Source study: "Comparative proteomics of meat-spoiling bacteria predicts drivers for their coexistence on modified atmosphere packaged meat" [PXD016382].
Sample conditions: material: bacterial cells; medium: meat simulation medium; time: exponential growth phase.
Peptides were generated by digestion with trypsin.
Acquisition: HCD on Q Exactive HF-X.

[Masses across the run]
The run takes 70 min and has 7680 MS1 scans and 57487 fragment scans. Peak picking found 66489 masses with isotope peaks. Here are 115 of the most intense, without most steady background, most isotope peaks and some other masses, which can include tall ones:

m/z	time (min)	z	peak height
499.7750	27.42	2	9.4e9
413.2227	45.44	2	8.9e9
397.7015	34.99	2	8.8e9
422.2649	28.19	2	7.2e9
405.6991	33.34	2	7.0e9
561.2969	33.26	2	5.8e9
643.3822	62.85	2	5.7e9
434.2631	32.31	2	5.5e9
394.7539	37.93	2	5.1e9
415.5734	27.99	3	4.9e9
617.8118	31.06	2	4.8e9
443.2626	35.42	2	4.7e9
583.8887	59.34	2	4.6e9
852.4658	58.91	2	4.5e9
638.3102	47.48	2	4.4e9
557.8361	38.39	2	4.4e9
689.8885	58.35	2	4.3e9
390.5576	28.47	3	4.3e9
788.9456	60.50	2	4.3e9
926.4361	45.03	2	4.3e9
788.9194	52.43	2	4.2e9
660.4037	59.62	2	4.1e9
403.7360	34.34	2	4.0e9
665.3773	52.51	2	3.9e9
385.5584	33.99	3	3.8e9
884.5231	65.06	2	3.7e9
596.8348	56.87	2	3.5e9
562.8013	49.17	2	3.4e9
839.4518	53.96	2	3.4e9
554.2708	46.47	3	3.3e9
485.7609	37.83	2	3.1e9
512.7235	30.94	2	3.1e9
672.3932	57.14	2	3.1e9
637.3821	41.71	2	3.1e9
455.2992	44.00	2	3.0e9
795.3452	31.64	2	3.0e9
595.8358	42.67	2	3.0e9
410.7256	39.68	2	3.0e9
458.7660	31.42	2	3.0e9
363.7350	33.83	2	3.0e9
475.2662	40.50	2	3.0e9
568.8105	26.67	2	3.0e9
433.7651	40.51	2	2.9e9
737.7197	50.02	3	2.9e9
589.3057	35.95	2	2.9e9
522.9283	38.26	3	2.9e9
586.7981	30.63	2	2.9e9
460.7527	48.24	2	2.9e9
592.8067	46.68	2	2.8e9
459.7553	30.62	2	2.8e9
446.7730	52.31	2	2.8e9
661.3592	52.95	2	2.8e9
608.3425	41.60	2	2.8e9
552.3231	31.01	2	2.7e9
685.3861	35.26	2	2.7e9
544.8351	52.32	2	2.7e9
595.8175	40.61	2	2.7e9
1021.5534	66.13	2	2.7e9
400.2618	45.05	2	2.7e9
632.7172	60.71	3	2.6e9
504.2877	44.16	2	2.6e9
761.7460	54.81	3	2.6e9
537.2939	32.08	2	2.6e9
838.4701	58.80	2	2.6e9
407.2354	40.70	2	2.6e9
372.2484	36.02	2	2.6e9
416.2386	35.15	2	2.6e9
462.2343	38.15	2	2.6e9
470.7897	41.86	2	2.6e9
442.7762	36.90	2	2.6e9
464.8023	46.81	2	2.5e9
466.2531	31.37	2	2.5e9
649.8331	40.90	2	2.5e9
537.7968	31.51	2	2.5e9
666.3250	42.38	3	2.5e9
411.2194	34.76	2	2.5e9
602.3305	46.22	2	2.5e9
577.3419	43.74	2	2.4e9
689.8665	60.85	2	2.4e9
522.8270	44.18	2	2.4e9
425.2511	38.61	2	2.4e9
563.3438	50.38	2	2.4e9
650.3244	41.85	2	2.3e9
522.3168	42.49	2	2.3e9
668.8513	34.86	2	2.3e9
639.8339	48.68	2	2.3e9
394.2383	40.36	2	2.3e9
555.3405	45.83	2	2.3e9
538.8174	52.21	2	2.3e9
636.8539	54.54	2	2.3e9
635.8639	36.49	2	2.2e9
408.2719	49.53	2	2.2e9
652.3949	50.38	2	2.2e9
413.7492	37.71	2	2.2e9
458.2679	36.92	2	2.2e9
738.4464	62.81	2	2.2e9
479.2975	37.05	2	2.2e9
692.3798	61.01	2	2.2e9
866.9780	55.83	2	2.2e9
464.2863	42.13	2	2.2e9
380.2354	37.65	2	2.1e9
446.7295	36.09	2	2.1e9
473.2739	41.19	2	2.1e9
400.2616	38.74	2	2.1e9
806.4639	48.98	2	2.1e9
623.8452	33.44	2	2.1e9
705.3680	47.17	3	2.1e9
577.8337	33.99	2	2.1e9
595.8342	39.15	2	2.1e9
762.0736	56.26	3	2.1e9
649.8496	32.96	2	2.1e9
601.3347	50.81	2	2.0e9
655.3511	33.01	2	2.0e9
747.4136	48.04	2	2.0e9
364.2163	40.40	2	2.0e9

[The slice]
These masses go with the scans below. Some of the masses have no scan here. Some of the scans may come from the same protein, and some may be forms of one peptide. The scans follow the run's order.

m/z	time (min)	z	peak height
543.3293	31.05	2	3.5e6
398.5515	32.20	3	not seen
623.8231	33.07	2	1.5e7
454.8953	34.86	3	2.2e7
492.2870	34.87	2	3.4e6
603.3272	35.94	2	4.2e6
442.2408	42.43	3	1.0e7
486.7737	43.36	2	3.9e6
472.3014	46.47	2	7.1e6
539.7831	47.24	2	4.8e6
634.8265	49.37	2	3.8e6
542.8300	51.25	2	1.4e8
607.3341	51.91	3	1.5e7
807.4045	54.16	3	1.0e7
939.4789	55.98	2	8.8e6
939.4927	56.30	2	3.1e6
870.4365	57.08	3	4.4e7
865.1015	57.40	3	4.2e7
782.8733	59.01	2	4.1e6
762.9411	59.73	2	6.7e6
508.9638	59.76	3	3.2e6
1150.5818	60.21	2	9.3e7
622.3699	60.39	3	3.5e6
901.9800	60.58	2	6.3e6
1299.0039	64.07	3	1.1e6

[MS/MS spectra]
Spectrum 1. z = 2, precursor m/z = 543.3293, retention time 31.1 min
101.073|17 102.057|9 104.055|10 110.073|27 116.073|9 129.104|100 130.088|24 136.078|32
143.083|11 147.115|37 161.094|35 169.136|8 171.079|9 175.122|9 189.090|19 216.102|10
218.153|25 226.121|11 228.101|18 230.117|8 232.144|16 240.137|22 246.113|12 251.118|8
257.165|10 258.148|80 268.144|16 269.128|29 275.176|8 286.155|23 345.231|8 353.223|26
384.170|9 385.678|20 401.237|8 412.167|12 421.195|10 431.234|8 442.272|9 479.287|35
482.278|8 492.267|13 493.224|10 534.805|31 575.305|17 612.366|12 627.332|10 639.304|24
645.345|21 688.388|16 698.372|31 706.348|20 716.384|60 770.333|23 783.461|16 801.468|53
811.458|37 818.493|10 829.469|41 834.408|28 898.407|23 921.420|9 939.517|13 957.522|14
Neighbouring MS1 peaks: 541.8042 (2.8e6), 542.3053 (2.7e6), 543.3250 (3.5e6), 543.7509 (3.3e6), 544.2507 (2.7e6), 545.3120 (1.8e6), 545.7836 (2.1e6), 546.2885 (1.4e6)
Possible identities:
#1 KQLEQALQK 99%
Source protein: Putative transcriptional regulator MtlR with PTS EIIAB components (BTBSAS_60105, A0A2X0QN94)
Ion assignments:
ion	m/z
y1	147.12
y2	275.18
y6	716.38
y7	829.47
y8	957.52
b2	257.17
b5	627.33
b6	698.37
b7	811.46
b8	939.52
y1-NH3	130.09
y2-NH3	258.15
y4-NH3	442.27
b2-NH3	240.14
b3-NH3	353.22
a7	783.46
precursor-NH3²⁺	534.81

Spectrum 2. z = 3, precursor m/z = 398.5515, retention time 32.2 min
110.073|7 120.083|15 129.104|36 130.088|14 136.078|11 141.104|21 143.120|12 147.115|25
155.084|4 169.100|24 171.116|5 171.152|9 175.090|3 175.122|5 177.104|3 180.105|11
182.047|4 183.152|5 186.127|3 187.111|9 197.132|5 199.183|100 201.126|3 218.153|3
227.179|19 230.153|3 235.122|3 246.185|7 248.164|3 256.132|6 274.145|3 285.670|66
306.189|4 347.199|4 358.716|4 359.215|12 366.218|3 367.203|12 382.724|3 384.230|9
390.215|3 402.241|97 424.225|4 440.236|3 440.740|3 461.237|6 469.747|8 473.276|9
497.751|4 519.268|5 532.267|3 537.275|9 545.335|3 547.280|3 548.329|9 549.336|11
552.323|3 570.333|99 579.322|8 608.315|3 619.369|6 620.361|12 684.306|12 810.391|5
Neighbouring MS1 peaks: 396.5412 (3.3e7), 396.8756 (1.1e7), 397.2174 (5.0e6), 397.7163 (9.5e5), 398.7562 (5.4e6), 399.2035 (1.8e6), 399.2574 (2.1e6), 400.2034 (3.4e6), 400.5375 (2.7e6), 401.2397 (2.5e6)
Possible identities:
#1 VVDDGKGFEVK picked at isotope +1 90%
Source protein: Sensor histidine kinase (CNY62_01610, A0A1D2LZ96)
Ion assignments:
ion	m/z
y1	147.12
y2	246.19
y5	579.32
y7²⁺	382.72
y8²⁺	440.24
y9²⁺	497.75
y10²⁺	547.28
y1-H2O	129.10
y1-NH3	130.09
a2	171.15
Imm-F	120.08
y8²⁺ iso1	440.74

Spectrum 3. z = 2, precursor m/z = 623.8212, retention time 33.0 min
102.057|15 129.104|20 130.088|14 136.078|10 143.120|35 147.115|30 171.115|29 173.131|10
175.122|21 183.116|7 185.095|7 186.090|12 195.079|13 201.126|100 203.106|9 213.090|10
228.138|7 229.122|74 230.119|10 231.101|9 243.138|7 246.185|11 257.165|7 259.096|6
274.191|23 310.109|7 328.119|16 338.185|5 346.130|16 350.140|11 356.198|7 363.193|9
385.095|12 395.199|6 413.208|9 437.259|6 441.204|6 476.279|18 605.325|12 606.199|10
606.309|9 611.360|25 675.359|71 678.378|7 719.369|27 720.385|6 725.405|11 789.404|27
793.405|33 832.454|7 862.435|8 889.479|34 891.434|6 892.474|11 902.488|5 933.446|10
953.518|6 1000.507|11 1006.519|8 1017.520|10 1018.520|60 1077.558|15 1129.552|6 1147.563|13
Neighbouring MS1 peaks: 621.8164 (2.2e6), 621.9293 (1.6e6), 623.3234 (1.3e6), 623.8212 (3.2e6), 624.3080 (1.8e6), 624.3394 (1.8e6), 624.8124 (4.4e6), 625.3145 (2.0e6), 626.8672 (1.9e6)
Possible identities:
#1 VEEGLNETEVK 99%
Source protein: Lysis protein (CNY62_08110, A0A291BYU3)
Ion assignments:
ion	m/z
y1	147.12
y2	246.19
y4	476.28
y5	605.33
y6	719.37
y7	832.45
y8	889.48
y9	1018.52
y10	1147.56
b2	229.12
y1-H2O	129.10
y1-NH3	130.09
y9-H2O	1000.51
y10-H2O	1129.55
a2	201.13
Imm-E	102.06
Likely also present: ETDLNPNM[Oxidation]GIK, 2+, precursor 624.31. Ions: b2 231.10, b3 346.13, y6 675.36, y7 789.40, y8 902.49, y9 1017.52

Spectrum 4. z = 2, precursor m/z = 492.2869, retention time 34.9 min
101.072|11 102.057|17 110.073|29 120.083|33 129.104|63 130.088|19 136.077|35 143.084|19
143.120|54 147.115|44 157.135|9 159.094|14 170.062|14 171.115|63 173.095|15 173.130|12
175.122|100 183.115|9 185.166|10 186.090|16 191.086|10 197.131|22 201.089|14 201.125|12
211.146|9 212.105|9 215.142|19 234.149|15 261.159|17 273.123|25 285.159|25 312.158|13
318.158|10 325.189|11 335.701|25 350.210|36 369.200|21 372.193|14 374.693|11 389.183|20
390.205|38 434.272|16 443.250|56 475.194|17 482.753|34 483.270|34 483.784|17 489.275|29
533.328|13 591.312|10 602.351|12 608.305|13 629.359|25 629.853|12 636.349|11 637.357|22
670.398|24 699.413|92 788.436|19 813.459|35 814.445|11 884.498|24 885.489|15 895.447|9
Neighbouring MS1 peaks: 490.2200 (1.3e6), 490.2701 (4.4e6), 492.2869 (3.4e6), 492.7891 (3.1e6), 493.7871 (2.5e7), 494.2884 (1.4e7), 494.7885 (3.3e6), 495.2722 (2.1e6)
Possible identities:
#1 VANPLVENK 99%
Source protein: Sensor histidine kinase (CNY62_01610, A0A1D2LZ96)
Ion assignments:
ion	m/z
y1	147.12
y2	261.16
y3	390.21
y4	489.28
y6	699.41
y6²⁺	350.21
y7	813.46
y8	884.50
b2	171.12
b3	285.16
y1-H2O	129.10
y1-NH3	130.09
y3-H2O	372.19
a2	143.12
Imm-E	102.06

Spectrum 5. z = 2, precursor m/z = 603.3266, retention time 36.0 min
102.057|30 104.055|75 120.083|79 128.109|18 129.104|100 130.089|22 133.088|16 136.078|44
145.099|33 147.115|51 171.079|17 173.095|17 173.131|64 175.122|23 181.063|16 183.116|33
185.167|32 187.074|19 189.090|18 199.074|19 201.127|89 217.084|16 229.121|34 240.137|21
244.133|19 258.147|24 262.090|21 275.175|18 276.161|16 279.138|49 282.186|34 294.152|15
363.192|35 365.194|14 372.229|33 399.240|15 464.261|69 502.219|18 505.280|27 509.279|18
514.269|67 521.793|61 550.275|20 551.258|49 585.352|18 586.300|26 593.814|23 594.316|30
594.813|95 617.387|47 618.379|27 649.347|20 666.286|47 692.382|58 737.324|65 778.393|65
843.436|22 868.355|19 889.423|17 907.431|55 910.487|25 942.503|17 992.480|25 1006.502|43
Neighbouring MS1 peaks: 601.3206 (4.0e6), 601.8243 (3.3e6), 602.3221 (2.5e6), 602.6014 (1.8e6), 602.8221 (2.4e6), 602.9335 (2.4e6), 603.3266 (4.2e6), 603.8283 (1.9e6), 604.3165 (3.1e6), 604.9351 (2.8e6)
Possible identities:
#1 RLEDSGLRPY 25%
Source protein: Noncanonical pyrimidine nucleotidase, YjjG family (pynN, A0A1D2L2L1), if the peptide is right
Ion assignments:
ion	m/z
y2	279.14
y6	692.38
b3	399.24
b4	514.27
b8²⁺	464.26
b8-NH3	910.49
precursor-H2O²⁺	594.32
precursor-NH3²⁺	594.81
internal SGL-H2O	240.14
internal SGL	258.15
Imm-E	102.06
Imm-Y	136.08

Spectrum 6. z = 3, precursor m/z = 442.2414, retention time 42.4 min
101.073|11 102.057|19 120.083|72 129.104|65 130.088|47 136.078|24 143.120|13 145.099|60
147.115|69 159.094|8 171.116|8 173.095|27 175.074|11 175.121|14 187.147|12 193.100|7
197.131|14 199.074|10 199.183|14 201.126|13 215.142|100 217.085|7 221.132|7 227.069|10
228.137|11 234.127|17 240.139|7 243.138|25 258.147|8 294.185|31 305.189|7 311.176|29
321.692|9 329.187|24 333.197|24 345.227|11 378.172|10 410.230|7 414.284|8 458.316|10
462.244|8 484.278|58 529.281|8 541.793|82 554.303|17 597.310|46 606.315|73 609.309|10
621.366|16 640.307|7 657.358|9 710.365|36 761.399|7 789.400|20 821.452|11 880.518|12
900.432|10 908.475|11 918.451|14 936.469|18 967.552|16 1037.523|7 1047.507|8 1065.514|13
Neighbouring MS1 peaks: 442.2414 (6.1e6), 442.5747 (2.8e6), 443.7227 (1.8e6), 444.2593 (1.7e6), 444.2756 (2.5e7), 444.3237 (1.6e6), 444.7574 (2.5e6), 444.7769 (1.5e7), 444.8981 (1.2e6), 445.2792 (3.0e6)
Possible identities:
#1 LEDSGLRPYFK 99%
Source protein: Noncanonical pyrimidine nucleotidase, YjjG family (pynN, A0A1D2L2L1)
Ion assignments:
ion	m/z
y1	147.12
y2	294.19
y4	554.30
y7	880.52
y8	967.55
y8²⁺	484.28
y9²⁺	541.79
y10²⁺	606.32
b2	243.14
y1-H2O	129.10
y1-NH3	130.09
y10-H2O²⁺	597.31
a2	215.14
internal GL-CO	143.12
internal GL	171.12
internal SGL-H2O	240.14
internal SGL	258.15
Imm-E	102.06
Imm-F	120.08
Imm-Y	136.08

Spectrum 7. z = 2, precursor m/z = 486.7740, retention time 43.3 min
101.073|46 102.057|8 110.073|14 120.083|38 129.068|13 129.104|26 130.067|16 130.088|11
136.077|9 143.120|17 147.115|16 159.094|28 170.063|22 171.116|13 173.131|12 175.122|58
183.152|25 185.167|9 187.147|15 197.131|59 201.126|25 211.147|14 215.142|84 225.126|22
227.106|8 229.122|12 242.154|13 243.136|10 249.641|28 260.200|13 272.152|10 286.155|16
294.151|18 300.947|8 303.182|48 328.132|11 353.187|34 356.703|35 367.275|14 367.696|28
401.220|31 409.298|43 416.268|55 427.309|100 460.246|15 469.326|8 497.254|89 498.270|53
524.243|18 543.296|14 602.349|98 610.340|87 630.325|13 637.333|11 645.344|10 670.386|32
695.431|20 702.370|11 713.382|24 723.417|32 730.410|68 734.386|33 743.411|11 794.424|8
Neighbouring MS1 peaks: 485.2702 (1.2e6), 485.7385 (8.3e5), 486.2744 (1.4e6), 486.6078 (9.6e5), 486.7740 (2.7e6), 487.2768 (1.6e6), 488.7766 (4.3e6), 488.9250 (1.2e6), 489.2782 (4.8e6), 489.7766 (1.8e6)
Possible identities:
#1 EIQWIQR 99%
Source protein: Sensor histidine kinase (CNY62_01610, A0A1D2LZ96)
Ion assignments:
ion	m/z
y1	175.12
y2	303.18
y3	416.27
y4	602.35
y5	730.41
b2	243.14
y2-NH3	286.16
y5-NH3	713.38
b2-H2O	225.13
b3-H2O	353.19
a1	102.06
a2	215.14
Imm-Q	101.07
Imm-W	159.09

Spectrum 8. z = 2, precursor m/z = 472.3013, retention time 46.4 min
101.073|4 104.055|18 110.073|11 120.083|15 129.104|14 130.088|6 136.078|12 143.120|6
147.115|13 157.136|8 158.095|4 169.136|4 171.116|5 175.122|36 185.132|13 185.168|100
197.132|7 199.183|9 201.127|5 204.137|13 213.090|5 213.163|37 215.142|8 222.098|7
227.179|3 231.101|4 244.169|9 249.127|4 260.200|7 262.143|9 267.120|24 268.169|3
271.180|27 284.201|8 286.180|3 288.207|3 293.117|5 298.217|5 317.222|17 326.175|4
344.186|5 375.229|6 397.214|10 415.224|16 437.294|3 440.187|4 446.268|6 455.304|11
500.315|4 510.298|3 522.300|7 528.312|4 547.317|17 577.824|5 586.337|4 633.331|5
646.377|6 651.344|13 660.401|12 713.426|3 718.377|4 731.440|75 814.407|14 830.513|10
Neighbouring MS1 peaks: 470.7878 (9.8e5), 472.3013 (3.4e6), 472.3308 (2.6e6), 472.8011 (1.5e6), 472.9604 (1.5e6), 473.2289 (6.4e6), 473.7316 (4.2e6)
Possible identities:
#1 LVALTEIGK 99%
Source protein: Lysis protein (CNY62_08110, A0A291BYU3)
Ion assignments:
ion	m/z
y1	147.12
y2	204.14
y3	317.22
y4	446.27
y5	547.32
y6	660.40
y7	731.44
y8	830.51
b2	213.16
b3	284.20
y1-H2O	129.10
y1-NH3	130.09
y7-H2O	713.43
a2	185.17
internal VA-CO	143.12
internal AL-CO	157.14
internal VA	171.12
internal AL	185.13
internal LT-H2O	197.13
internal TE-H2O	213.09
internal LT	215.14
internal TE	231.10
internal ALT-H2O	268.17
internal ALT	286.18
internal LTE-H2O	326.18
internal LTE	344.19
internal ALTE	415.22
Likely also present: MYEFLDK, 2+, precursor 473.23. Ions: y2 262.14, y3 375.23, y4 522.30, y5 651.34, y6 814.41

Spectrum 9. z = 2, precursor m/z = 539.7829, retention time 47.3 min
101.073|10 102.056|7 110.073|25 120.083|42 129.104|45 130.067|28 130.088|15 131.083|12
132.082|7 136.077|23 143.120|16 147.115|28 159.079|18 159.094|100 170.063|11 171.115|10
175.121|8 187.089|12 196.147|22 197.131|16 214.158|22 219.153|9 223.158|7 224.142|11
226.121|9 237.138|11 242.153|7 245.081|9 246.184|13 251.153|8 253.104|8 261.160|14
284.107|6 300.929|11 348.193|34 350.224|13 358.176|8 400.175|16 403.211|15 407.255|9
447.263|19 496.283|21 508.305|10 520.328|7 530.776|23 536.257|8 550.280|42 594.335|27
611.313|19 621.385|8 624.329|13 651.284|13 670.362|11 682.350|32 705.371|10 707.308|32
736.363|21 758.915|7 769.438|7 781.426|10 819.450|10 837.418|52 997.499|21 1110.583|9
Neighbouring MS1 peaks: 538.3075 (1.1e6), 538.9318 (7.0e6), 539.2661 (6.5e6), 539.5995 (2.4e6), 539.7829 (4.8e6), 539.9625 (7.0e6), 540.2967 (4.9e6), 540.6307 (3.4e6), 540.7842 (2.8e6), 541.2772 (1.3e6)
Possible identities:
#1 QLTWFNNR 99%
Source protein: tRNA dimethylallyltransferase (miaA, A0A1D2LWA9)
Ion assignments:
ion	m/z
y1	175.12
y3	403.21
y4	550.28
y5	736.36
y6	837.42
b2	242.15
b2-H2O	224.14
a1	101.07
a2	214.16
precursor-H2O²⁺	530.78
Imm-F	120.08
Imm-W	159.09
Likely also present: TGLVHISEVADSYVK, 3+, precursor 539.96. Ions: y1 147.12, b2 159.08, y2 246.18, y4 496.28, y5 611.31, b6 621.39, y6 682.35, y9 997.50, y10 1110.58

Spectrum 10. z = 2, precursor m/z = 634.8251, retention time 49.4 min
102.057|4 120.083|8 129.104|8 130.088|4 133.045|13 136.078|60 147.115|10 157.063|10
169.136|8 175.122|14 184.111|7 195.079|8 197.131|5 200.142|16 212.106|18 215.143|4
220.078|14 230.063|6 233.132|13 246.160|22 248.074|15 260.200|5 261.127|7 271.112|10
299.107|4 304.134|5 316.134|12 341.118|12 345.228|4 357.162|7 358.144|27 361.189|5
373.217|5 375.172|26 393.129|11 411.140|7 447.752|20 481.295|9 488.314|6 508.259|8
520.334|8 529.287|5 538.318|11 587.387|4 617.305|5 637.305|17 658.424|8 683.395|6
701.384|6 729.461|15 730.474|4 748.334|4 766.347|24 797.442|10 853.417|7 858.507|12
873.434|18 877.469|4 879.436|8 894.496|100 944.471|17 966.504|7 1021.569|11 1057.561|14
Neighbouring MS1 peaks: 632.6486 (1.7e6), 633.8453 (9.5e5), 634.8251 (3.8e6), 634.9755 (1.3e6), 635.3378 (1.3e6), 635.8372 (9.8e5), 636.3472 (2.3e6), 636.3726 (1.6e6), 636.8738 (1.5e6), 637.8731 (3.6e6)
Possible identities:
#1 C[Carbamidomethyl]SYEAAVDLIK 99%
Source protein: tRNA dimethylallyltransferase (miaA, A0A1D2LWA9)
Ion assignments:
ion	m/z
y1	147.12
y2	260.20
y4	488.31
y5	587.39
y6	658.42
y7	729.46
y8	858.51
y9	1021.57
b2	248.07
b3	411.14
y1-H2O	129.10
y1-NH3	130.09
b2-H2O	230.06
b3-H2O	393.13
a1	133.05
a2	220.08
Imm-E	102.06
Imm-Y	136.08
Likely also present: NPYPNYFVVR, 2+, precursor 634.83. Ions: y1 175.12, b2 212.11, b3 375.17, y4 520.33, y5 683.40, y6 797.44, y7 894.50, y8 1057.56

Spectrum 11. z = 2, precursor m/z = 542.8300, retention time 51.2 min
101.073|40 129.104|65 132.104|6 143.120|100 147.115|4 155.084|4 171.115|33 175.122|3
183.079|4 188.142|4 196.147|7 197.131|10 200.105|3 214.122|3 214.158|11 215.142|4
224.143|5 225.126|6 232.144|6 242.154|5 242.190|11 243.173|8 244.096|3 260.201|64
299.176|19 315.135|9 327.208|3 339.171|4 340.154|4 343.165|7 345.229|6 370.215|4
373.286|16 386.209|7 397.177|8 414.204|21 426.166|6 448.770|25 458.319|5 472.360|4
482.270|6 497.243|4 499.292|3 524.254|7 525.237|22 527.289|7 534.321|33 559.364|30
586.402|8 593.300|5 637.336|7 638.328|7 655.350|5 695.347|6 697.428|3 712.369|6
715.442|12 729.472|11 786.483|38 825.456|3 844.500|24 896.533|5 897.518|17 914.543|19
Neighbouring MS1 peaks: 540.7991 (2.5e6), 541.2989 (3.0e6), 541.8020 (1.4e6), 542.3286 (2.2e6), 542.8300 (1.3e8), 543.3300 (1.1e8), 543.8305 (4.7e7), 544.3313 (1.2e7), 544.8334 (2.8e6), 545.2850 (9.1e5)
Possible identities:
#1 GLQAENVIKL 99%
Source protein: Cold-shock protein (cspD, A0A1D2KZ16)
Ion assignments:
ion	m/z
y1	132.10
y2	260.20
y3	373.29
y4	472.36
y5	586.40
y6	715.44
y7	786.48
y8	914.54
b2	171.12
b3	299.18
b4	370.22
b7	712.37
b8	825.46
y2-H2O	242.19
y2-NH3	243.17
y6-H2O	697.43
y8-H2O	896.53
y8-NH3	897.52
y8-H2O²⁺	448.77
b7-NH3	695.35
a2	143.12
precursor-NH3²⁺	534.32
internal QA	200.11
internal NV	214.12
internal EN	244.10
internal AEN	315.14
internal NVI	327.21
internal ENV	343.17
Imm-Q	101.07
Likely also present: QLDGITLIGR, 2+, precursor 543.33. Ions: y1 175.12, y2 232.14, b2 242.15, y3 345.23, b4 414.20, y4 458.32, b5 527.29, y5 559.36, y7 729.47, y8 844.50

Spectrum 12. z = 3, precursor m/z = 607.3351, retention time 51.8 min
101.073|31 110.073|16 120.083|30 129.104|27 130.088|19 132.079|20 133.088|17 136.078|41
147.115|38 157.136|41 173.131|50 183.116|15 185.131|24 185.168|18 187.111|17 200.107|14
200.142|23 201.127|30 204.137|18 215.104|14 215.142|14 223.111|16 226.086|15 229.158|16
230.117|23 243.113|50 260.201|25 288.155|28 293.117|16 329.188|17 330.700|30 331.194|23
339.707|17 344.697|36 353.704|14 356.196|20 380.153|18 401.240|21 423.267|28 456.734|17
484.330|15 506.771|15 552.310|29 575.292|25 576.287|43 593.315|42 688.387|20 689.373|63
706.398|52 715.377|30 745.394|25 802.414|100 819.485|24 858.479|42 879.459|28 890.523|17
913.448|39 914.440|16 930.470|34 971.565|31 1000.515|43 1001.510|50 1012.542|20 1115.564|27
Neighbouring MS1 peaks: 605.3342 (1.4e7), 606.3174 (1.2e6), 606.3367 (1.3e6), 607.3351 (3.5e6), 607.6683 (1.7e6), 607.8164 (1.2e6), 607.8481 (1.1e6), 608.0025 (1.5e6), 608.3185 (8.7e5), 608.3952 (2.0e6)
Possible identities:
#1 QVVHEILAQSYEYLK 99%
Source protein: Class I SAM-dependent methyltransferase (CNY62_06425, A0A1D2KCY1)
Ion assignments:
ion	m/z
y1	147.12
y2	260.20
y3	423.27
y4	552.31
y5	715.38
y6	802.41
y7	930.47
y8	1001.51
b5	593.32
b6	706.40
b6²⁺	353.70
b7	819.49
b8	890.52
y1-H2O	129.10
y1-NH3	130.09
y7-NH3	913.45
y7-H2O²⁺	456.73
b5-NH3	576.29
b5-H2O²⁺	288.16
b6-H2O	688.39
b6-NH3	689.37
b6-H2O²⁺	344.70
b7-H2O²⁺	401.24
a1	101.07
a2	200.14
internal LA-CO	157.14
internal LA	185.13
internal AQ	200.11
internal YE	293.12
internal SYE	380.15
Imm-H	110.07
Imm-Y	136.08

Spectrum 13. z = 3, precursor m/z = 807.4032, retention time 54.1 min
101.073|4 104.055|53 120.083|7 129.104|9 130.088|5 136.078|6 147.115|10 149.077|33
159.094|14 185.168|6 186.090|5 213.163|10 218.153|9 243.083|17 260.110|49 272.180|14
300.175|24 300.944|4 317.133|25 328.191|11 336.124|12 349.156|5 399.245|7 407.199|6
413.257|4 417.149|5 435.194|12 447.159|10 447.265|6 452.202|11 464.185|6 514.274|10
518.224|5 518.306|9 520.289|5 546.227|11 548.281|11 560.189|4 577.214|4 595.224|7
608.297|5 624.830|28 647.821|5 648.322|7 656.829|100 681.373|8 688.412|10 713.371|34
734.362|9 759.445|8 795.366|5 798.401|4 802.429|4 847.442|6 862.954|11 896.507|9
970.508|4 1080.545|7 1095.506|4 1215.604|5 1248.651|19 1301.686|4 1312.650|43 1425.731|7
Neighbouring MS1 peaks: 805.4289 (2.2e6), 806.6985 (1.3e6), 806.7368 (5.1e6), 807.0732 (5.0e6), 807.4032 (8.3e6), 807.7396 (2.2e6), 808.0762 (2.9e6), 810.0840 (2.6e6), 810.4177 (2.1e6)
Possible identities:
#1 MQGYDTLWLPGM[Oxidation]DHAGIATQAK 90%
Source protein: Valine--tRNA ligase (valS, A0AAW8RCY7, Carnobacterium divergens)
Ion assignments:
ion	m/z
y1	147.12
y2	218.15
y4	447.27
y5	518.31
y7	688.41
y8	759.45
y9	896.51
y12	1215.60
y12²⁺	608.30
y13	1312.65
y13²⁺	656.83
y14	1425.73
y14²⁺	713.37
y16²⁺	862.95
b2	260.11
b3	317.13
b5	595.22
y1-H2O	129.10
y1-NH3	130.09
y13-CH4SO	1248.65
y13-CH4SO²⁺	624.83
y13-H2O²⁺	647.82
y13-NH3²⁺	648.32
y14-CH4SO²⁺	681.37
b2-NH3	243.08
b5-H2O	577.21
internal QG	186.09
internal LW-CO	272.18
internal LW	300.18
internal GYD	336.12
internal QGY	349.16
internal PGM[Oxidation]D	417.15
internal QGYD	464.19
Imm-Q	101.07
Imm-M	104.06
Imm-Y	136.08
Imm-W	159.09

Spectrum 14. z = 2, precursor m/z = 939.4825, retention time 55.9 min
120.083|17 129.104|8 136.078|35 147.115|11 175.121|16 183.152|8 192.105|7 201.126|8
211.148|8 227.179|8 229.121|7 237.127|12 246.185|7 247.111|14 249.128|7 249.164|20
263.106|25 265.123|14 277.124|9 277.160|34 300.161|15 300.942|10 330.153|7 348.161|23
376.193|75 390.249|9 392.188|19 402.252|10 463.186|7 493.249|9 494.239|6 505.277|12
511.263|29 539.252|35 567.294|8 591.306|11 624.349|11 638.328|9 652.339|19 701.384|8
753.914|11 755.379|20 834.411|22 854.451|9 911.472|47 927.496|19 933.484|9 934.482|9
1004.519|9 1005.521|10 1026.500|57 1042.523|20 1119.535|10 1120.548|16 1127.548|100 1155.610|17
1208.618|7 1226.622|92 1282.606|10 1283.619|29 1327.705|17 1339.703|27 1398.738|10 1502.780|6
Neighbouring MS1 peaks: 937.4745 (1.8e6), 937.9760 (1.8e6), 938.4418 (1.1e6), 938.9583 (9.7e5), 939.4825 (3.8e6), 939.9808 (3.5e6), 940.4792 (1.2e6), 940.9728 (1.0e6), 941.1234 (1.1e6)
Possible identities:
#1 FDLYIVTN[Deamidated]GVSTTQYR 99%
Source protein: Noncanonical pyrimidine nucleotidase, YjjG family (pynN, A0A1D2L2L1)
Ion assignments:
ion	m/z
y1	175.12
y4	567.29
y6	755.38
y7	854.45
y8	911.47
y9	1026.50
y10	1127.55
y11	1226.62
y12	1339.70
y13	1502.78
b2	263.11
b3	376.19
b4	539.25
b5	652.34
y11-H2O	1208.62
a4	511.26
a5	624.35
internal VT	201.13
internal DL	229.12
internal LY-CO	249.16
internal LY	277.16
internal DLY	392.19
Imm-F	120.08
Imm-Y	136.08

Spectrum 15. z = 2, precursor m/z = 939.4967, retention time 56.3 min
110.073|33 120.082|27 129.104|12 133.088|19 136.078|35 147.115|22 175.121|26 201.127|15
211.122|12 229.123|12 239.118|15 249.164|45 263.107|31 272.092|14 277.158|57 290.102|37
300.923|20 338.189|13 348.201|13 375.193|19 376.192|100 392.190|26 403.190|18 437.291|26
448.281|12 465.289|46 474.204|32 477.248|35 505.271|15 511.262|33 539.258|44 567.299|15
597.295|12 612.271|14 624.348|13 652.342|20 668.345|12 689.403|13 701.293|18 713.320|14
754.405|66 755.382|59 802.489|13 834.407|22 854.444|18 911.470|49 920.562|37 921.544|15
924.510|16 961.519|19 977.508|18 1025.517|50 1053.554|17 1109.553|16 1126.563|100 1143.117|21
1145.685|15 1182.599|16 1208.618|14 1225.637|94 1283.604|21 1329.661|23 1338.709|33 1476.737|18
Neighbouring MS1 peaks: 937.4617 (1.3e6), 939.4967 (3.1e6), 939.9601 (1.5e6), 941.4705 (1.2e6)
Possible identities:
#1 FDLYIVTNGVSTTQYR picked at isotope +1 99%
Source protein: Noncanonical pyrimidine nucleotidase, YjjG family (pynN, A0A1D2L2L1)
Ion assignments:
ion	m/z
y1	175.12
y2	338.19
y4	567.30
y5	668.35
y6	755.38
y7	854.44
y8	911.47
y9	1025.52
y10	1126.56
y11	1225.64
y12	1338.71
b2	263.11
b3	376.19
b4	539.26
b5	652.34
y11-NH3	1208.62
a3	348.20
a4	511.26
a5	624.35
internal VT	201.13
internal DL	229.12
internal LY-CO	249.16
internal LY	277.16
internal DLY	392.19
internal DLYI	505.27
Imm-F	120.08
Imm-Y	136.08

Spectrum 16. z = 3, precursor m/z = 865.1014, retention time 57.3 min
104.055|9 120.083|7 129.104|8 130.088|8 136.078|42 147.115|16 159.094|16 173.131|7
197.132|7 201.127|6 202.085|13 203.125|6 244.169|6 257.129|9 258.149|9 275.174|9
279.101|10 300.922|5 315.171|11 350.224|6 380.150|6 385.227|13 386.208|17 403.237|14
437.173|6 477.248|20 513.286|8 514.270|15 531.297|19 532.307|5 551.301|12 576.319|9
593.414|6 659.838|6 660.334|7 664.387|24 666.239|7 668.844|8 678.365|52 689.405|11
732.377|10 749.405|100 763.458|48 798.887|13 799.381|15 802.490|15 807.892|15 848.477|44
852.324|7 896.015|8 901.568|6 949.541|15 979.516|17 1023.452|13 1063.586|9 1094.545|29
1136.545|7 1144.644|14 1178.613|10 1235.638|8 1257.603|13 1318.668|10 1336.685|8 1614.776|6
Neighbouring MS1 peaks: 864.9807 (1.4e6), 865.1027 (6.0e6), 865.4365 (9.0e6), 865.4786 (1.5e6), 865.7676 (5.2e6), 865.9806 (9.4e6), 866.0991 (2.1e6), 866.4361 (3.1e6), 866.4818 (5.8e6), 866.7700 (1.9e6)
Possible identities:
#1 SNLVHLVWNDGTYDMVAFQQQK 99%
Source protein: Acetolactate synthase AlsS (CNY62_11360, A0A1D2LI52)
Ion assignments:
ion	m/z
y1	147.12
y2	275.17
y3	403.24
y4	531.30
y5	678.37
y6	749.41
y7	848.48
y8	979.52
y9	1094.55
y10	1257.60
b2	202.09
b3	315.17
b5	551.30
b6	664.39
b7	763.46
b8	949.54
b9	1063.59
b10	1178.61
b11	1235.64
b12	1336.69
b12²⁺	668.84
b14	1614.78
b14²⁺	807.89
y1-H2O	129.10
y1-NH3	130.09
y2-NH3	258.15
y3-H2O	385.23
y3-NH3	386.21
y4-H2O	513.29
y4-NH3	514.27
y6-NH3	732.38
b12-H2O	1318.67
b12-H2O²⁺	659.84
b12-NH3²⁺	660.33
b14-H2O²⁺	798.89
b14-NH3²⁺	799.38
internal QQ	257.13
internal YD	279.10
internal LVH	350.22
internal TYD	380.15
internal DGTY	437.17
Imm-M	104.06
Imm-F	120.08
Imm-Y	136.08
Imm-W	159.09
Likely also present: LSASDIDQVILVGGSTR, 2+, precursor 865.98. Ions: b2 201.13, y5 477.25, y6 576.32, y7 689.41, y8 802.49, y11 1144.64

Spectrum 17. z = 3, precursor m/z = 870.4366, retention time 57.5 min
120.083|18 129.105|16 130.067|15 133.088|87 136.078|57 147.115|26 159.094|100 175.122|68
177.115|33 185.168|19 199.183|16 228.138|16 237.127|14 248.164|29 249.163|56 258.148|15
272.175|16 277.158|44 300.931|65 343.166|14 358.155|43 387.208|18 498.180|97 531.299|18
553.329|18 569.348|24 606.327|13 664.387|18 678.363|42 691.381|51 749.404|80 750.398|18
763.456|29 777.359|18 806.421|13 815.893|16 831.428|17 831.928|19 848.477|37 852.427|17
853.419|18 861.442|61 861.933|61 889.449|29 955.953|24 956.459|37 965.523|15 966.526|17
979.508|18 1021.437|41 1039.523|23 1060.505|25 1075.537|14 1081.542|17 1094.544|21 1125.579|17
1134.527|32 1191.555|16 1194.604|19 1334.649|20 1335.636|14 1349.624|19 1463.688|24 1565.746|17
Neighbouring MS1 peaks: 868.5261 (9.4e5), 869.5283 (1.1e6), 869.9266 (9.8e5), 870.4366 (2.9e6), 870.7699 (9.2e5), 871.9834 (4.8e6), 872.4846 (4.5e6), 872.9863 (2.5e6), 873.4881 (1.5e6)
Compared with scan 16, this peptide measures about 16.01 Da heavier. Recurring here: that scan's b7, y1, y4, y5, y6, y7, y8 and y9. Moved by the same mass, divided by the ion's charge: scan 16's b10 to 1194.60, b14²⁺ to 815.89.
Possible identities:
#1 SNLVHLVW[Oxidation]NDGTYDMVAFQQQK 90%
Source protein: Acetolactate synthase AlsS (CNY62_11360, A0A1D2LI52)
Ion assignments:
ion	m/z
y1	147.12
y4	531.30
y5	678.36
y6	749.40
y7	848.48
y8	979.51
y9	1094.54
b6	664.39
b7	763.46
b8	965.52
b10	1194.60
b14²⁺	815.89
y1-H2O	129.11
y2-NH3	258.15
b12-H2O	1334.65
b12-NH3	1335.64
Imm-F	120.08
Imm-Y	136.08
Imm-W	159.09
b8 iso1	966.53

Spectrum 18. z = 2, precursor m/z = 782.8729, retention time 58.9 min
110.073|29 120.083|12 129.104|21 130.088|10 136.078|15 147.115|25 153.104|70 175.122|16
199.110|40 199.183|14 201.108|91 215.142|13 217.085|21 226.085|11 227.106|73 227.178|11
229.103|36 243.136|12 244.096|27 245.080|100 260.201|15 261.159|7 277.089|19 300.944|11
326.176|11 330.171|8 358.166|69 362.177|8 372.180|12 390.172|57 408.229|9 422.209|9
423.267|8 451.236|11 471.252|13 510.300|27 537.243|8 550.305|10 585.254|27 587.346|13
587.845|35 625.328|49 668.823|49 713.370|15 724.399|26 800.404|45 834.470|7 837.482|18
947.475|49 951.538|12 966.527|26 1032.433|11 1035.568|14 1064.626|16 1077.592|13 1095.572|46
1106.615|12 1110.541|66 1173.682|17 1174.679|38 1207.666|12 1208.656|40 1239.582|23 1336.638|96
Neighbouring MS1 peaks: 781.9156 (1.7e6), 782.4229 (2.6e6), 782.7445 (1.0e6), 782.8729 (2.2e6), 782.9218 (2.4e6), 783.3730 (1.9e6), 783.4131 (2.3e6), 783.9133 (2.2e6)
Possible identities:
#1 PMPEYFSYVFER 99%
Source protein: Noncanonical pyrimidine nucleotidase, YjjG family (pynN, A0A1D2L2L1)
Ion assignments:
ion	m/z
y1	175.12
y3	451.24
y4	550.31
y5	713.37
y6	800.40
y7	947.48
y8	1110.54
y9	1239.58
y10	1336.64
y10²⁺	668.82
b2	229.10
a2	201.11
internal PEY	390.17
internal PEYF	537.24
Imm-F	120.08
Imm-Y	136.08

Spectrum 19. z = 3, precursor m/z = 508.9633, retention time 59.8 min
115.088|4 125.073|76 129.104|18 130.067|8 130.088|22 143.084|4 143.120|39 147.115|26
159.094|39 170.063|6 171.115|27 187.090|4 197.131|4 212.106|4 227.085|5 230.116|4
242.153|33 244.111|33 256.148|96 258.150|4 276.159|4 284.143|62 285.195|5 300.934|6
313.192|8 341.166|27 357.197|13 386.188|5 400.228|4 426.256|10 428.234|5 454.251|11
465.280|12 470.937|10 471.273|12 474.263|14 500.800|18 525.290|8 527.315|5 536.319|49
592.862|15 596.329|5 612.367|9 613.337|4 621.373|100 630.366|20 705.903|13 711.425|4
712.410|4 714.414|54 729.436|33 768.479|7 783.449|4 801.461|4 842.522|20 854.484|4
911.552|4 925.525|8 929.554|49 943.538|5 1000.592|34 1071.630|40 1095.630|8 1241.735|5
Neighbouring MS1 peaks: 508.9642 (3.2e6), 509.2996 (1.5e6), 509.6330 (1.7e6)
Possible identities:
#1 PWGIAASLVRPTEK 99%
Source protein: Acetolactate synthase AlsS (CNY62_11360, A0A1D2LI52)
Ion assignments:
ion	m/z
y1	147.12
y2	276.16
y4	474.26
y5	630.37
y6	729.44
y7	842.52
y8	929.55
y8²⁺	465.28
y9	1000.59
y9²⁺	500.80
y10	1071.63
y10²⁺	536.32
y11²⁺	592.86
y12	1241.74
y12²⁺	621.37
y13²⁺	714.41
b2	284.14
b3	341.17
b4	454.25
b5	525.29
b6	596.33
y1-H2O	129.10
y1-NH3	130.09
y2-H2O	258.15
y5-NH3	613.34
y6-H2O	711.43
y6-NH3	712.41
y8-H2O	911.55
y10-H2O²⁺	527.32
y12-H2O²⁺	612.37
y13-NH3²⁺	705.90
a2	256.15
a4	426.26
internal AA-CO	115.09
internal AA	143.08
internal GI-CO	143.12
internal GI	171.12
internal AAS-H2O	212.11
internal AAS	230.12
internal GIA	242.15
internal WG	244.11
internal GIAA	313.19
internal WGI	357.20
internal WGIA	428.23
Imm-W	159.09

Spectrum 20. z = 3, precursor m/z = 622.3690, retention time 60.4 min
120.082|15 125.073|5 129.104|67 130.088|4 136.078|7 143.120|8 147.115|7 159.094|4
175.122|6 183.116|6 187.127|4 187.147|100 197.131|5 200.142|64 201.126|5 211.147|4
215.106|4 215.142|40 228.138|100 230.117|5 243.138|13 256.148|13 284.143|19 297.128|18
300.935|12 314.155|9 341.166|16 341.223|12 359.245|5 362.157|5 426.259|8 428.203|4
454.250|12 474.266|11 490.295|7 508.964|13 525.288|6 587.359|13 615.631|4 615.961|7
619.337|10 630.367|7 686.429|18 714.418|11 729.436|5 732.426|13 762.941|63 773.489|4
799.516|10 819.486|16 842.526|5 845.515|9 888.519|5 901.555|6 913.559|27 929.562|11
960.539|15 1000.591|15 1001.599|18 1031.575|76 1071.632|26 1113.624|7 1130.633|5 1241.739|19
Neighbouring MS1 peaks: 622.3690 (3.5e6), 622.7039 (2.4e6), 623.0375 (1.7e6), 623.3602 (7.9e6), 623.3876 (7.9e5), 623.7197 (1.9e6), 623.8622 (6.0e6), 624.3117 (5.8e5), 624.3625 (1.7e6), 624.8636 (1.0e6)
Compared with scan 19, this peptide measures about 340.22 Da heavier. Recurring here: scan 19's y5, y6, y7, y8, y9, y10, y12 and y13²⁺.
Possible identities:
#1 GVALPWGIAASLVRPTEK 99%
Source protein: Acetolactate synthase AlsS (CNY62_11360, A0A1D2LI52)
Ion assignments:
ion	m/z
y1	147.12
y4	474.27
y5	630.37
y6	729.44
y7	842.53
y8	929.56
y9	1000.59
y10	1071.63
y12	1241.74
y13²⁺	714.42
y14²⁺	762.94
y15²⁺	819.49
b3	228.14
b4	341.22
y1-NH3	130.09
a2	129.10
a3	200.14
internal AAS	230.12
internal PWG	341.17
internal LPWG	454.25
internal PWGIA	525.29
Imm-W	159.09
y9 iso1	1001.60

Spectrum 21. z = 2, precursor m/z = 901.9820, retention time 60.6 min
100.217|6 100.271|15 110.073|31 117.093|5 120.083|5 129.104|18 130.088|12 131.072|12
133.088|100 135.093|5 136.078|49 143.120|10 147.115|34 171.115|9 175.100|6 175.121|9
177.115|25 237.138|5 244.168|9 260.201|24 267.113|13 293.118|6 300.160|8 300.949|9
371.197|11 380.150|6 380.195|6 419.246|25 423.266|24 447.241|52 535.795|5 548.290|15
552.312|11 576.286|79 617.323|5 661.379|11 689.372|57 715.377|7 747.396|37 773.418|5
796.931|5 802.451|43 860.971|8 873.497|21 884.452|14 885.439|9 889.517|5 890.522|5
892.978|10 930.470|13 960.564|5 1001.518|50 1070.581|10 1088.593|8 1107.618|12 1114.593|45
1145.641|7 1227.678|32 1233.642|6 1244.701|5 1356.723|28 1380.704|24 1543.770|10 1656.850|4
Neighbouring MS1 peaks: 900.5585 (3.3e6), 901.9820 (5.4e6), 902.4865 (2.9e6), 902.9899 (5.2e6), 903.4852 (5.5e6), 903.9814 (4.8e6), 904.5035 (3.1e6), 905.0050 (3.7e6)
Relative to scan 12, the neutral mass is about 17.03 Da lighter. The peaks in common include scan 12's y1, y2, y3, y4, y5, y7 and y8. Moved by the same mass: scan 12's b5 to 576.29, b6 to 689.37, b7 to 802.45, b8 to 873.50.
Possible identities:
#1 [Gln->pyro-Glu]-QVVHEILAQSYEYLK 99%
Source protein: Class I SAM-dependent methyltransferase (CNY62_06425, A0A1D2KCY1)
Ion assignments:
ion	m/z
y1	147.12
y2	260.20
y3	423.27
y4	552.31
y5	715.38
y7	930.47
y8	1001.52
y9	1114.59
y10	1227.68
y11	1356.72
y12²⁺	747.40
y13²⁺	796.93
b4	447.24
b5	576.29
b6	689.37
b7	802.45
b8	873.50
b10	1088.59
b12	1380.70
b13	1543.77
b14	1656.85
y1-H2O	129.10
y1-NH3	130.09
b10-H2O	1070.58
b10-H2O²⁺	535.80
b11-H2O	1233.64
b11-H2O²⁺	617.32
a4	419.25
a5	548.29
a6	661.38
precursor-H2O²⁺	892.98
internal VH	237.14
internal HE	267.11
internal YE	293.12
internal SYE	380.15
Imm-H	110.07
Imm-Y	136.08

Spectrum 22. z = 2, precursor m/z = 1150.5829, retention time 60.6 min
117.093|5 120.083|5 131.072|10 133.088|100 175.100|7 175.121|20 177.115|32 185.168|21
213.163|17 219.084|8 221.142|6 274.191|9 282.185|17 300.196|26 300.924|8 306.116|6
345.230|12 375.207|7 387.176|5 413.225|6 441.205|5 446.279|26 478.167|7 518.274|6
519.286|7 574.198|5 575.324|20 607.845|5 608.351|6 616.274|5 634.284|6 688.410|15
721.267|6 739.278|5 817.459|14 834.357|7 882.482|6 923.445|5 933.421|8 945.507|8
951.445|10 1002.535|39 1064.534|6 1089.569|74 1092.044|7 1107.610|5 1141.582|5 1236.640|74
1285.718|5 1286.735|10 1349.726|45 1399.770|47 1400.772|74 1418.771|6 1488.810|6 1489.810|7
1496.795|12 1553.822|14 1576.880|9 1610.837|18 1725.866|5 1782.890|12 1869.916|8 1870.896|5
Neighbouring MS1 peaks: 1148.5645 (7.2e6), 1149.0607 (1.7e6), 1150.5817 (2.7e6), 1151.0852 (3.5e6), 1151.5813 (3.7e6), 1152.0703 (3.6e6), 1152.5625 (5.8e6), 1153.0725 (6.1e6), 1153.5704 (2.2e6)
Possible identities:
#1 VISMSGDGGFLFSGQELETAVR 99%
Source protein: Acetolactate synthase AlsS (CNY62_11360, A0A1D2LI52)
Ion assignments:
ion	m/z
y1	175.12
y2	274.19
y3	345.23
y4	446.28
y5	575.32
y6	688.41
y7	817.46
y8	945.51
y9	1002.54
y10	1089.57
y11	1236.64
y12	1349.73
y13	1496.80
y14	1553.82
y15	1610.84
y16	1725.87
y17	1782.89
y18	1869.92
b2	213.16
b3	300.20
b5	518.27
b10	951.45
y21-H2O²⁺	1092.04
b3-H2O	282.19
b4-H2O	413.23
b10-H2O	933.42
a2	185.17
a10	923.45
precursor-H2O²⁺	1141.58
internal SM	219.08
internal SMS	306.12
internal GGFL	375.21
Imm-F	120.08

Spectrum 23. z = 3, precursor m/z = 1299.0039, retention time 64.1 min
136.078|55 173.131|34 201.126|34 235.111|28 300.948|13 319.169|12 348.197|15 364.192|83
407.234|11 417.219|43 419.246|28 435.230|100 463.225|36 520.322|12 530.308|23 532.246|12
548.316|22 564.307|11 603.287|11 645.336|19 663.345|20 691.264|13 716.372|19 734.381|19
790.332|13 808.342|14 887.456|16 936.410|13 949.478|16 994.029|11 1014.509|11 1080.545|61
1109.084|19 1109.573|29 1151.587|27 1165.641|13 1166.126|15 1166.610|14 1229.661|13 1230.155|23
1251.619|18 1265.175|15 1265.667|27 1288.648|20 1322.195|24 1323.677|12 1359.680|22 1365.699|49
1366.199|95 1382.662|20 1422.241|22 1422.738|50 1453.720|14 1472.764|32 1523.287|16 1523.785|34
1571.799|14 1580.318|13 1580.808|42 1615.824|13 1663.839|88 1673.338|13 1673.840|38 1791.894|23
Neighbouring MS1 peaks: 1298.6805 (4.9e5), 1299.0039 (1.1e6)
Possible identities: not identified

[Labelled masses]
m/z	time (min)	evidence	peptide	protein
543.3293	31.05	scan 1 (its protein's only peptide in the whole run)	KQLEQALQK	Putative transcriptional regulator MtlR with PTS EIIAB components (A0A2X0QN94) (rests on one peptide)
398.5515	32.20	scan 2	VVDDGKGFEVK picked at isotope +1	Sensor histidine kinase (A0A1D2LZ96)
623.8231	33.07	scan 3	VEEGLNETEVK	Lysis protein (A0A291BYU3)
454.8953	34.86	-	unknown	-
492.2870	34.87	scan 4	VANPLVENK	Sensor histidine kinase (A0A1D2LZ96)
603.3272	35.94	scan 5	RLEDSGLRPY (only a guess)	pynN, if the peptide is right
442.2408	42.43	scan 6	LEDSGLRPYFK	pynN
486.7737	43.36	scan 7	EIQWIQR	Sensor histidine kinase (A0A1D2LZ96)
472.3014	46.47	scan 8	LVALTEIGK	Lysis protein (A0A291BYU3)
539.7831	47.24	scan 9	QLTWFNNR	miaA
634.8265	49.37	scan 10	C[Carbamidomethyl]SYEAAVDLIK	miaA
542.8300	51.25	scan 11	GLQAENVIKL	cspD
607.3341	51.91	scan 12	QVVHEILAQSYEYLK	Class I SAM-dependent methyltransferase (A0A1D2KCY1)
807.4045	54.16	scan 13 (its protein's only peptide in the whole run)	MQGYDTLWLPGM[Oxidation]DHAGIATQAK	valS (rests on one peptide)
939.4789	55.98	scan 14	FDLYIVTN[Deamidated]GVSTTQYR	pynN
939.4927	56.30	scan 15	FDLYIVTNGVSTTQYR picked at isotope +1	pynN
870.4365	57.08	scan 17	SNLVHLVW[Oxidation]NDGTYDMVAFQQQK	Acetolactate synthase AlsS (A0A1D2LI52)
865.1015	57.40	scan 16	SNLVHLVWNDGTYDMVAFQQQK	Acetolactate synthase AlsS (A0A1D2LI52)
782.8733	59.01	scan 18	PMPEYFSYVFER	pynN
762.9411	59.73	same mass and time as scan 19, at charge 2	PWGIAASLVRPTEK	Acetolactate synthase AlsS (A0A1D2LI52)
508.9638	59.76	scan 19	PWGIAASLVRPTEK	Acetolactate synthase AlsS (A0A1D2LI52)
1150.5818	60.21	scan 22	VISMSGDGGFLFSGQELETAVR	Acetolactate synthase AlsS (A0A1D2LI52)
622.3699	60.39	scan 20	GVALPWGIAASLVRPTEK	Acetolactate synthase AlsS (A0A1D2LI52)
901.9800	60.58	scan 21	[Gln->pyro-Glu]-QVVHEILAQSYEYLK	Class I SAM-dependent methyltransferase (A0A1D2KCY1)
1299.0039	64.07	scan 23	unknown	-

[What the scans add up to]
- Scans 2, 4 and 7: 3 peptides of Sensor histidine kinase (CNY62_01610, A0A1D2LZ96). These scans cover residues 84-92, 102-108 and 292-302 of its 352 residues.
- Scans 3 and 8: 2 peptides of Lysis protein (CNY62_08110, A0A291BYU3). These scans cover residues 149-157 and 185-195 of its 210 residues.
- Scans 6, 14, 15 and 18: 3 peptides of Noncanonical pyrimidine nucleotidase, YjjG family (pynN, A0A1D2L2L1). These scans cover residues 116-131, 133-143 and 156-167 of its 234 residues. Scan 5 may belong here too.
- Scans 9 and 10: 2 peptides of tRNA dimethylallyltransferase (miaA, A0A1D2LWA9). These scans cover residues 251-261 and 271-278 of its 310 residues.
- Scans 16, 17, 19, 20 and 22: 4 peptides of Acetolactate synthase AlsS (CNY62_11360, A0A1D2LI52). These scans cover residues 426-465 and 468-489 of its 562 residues.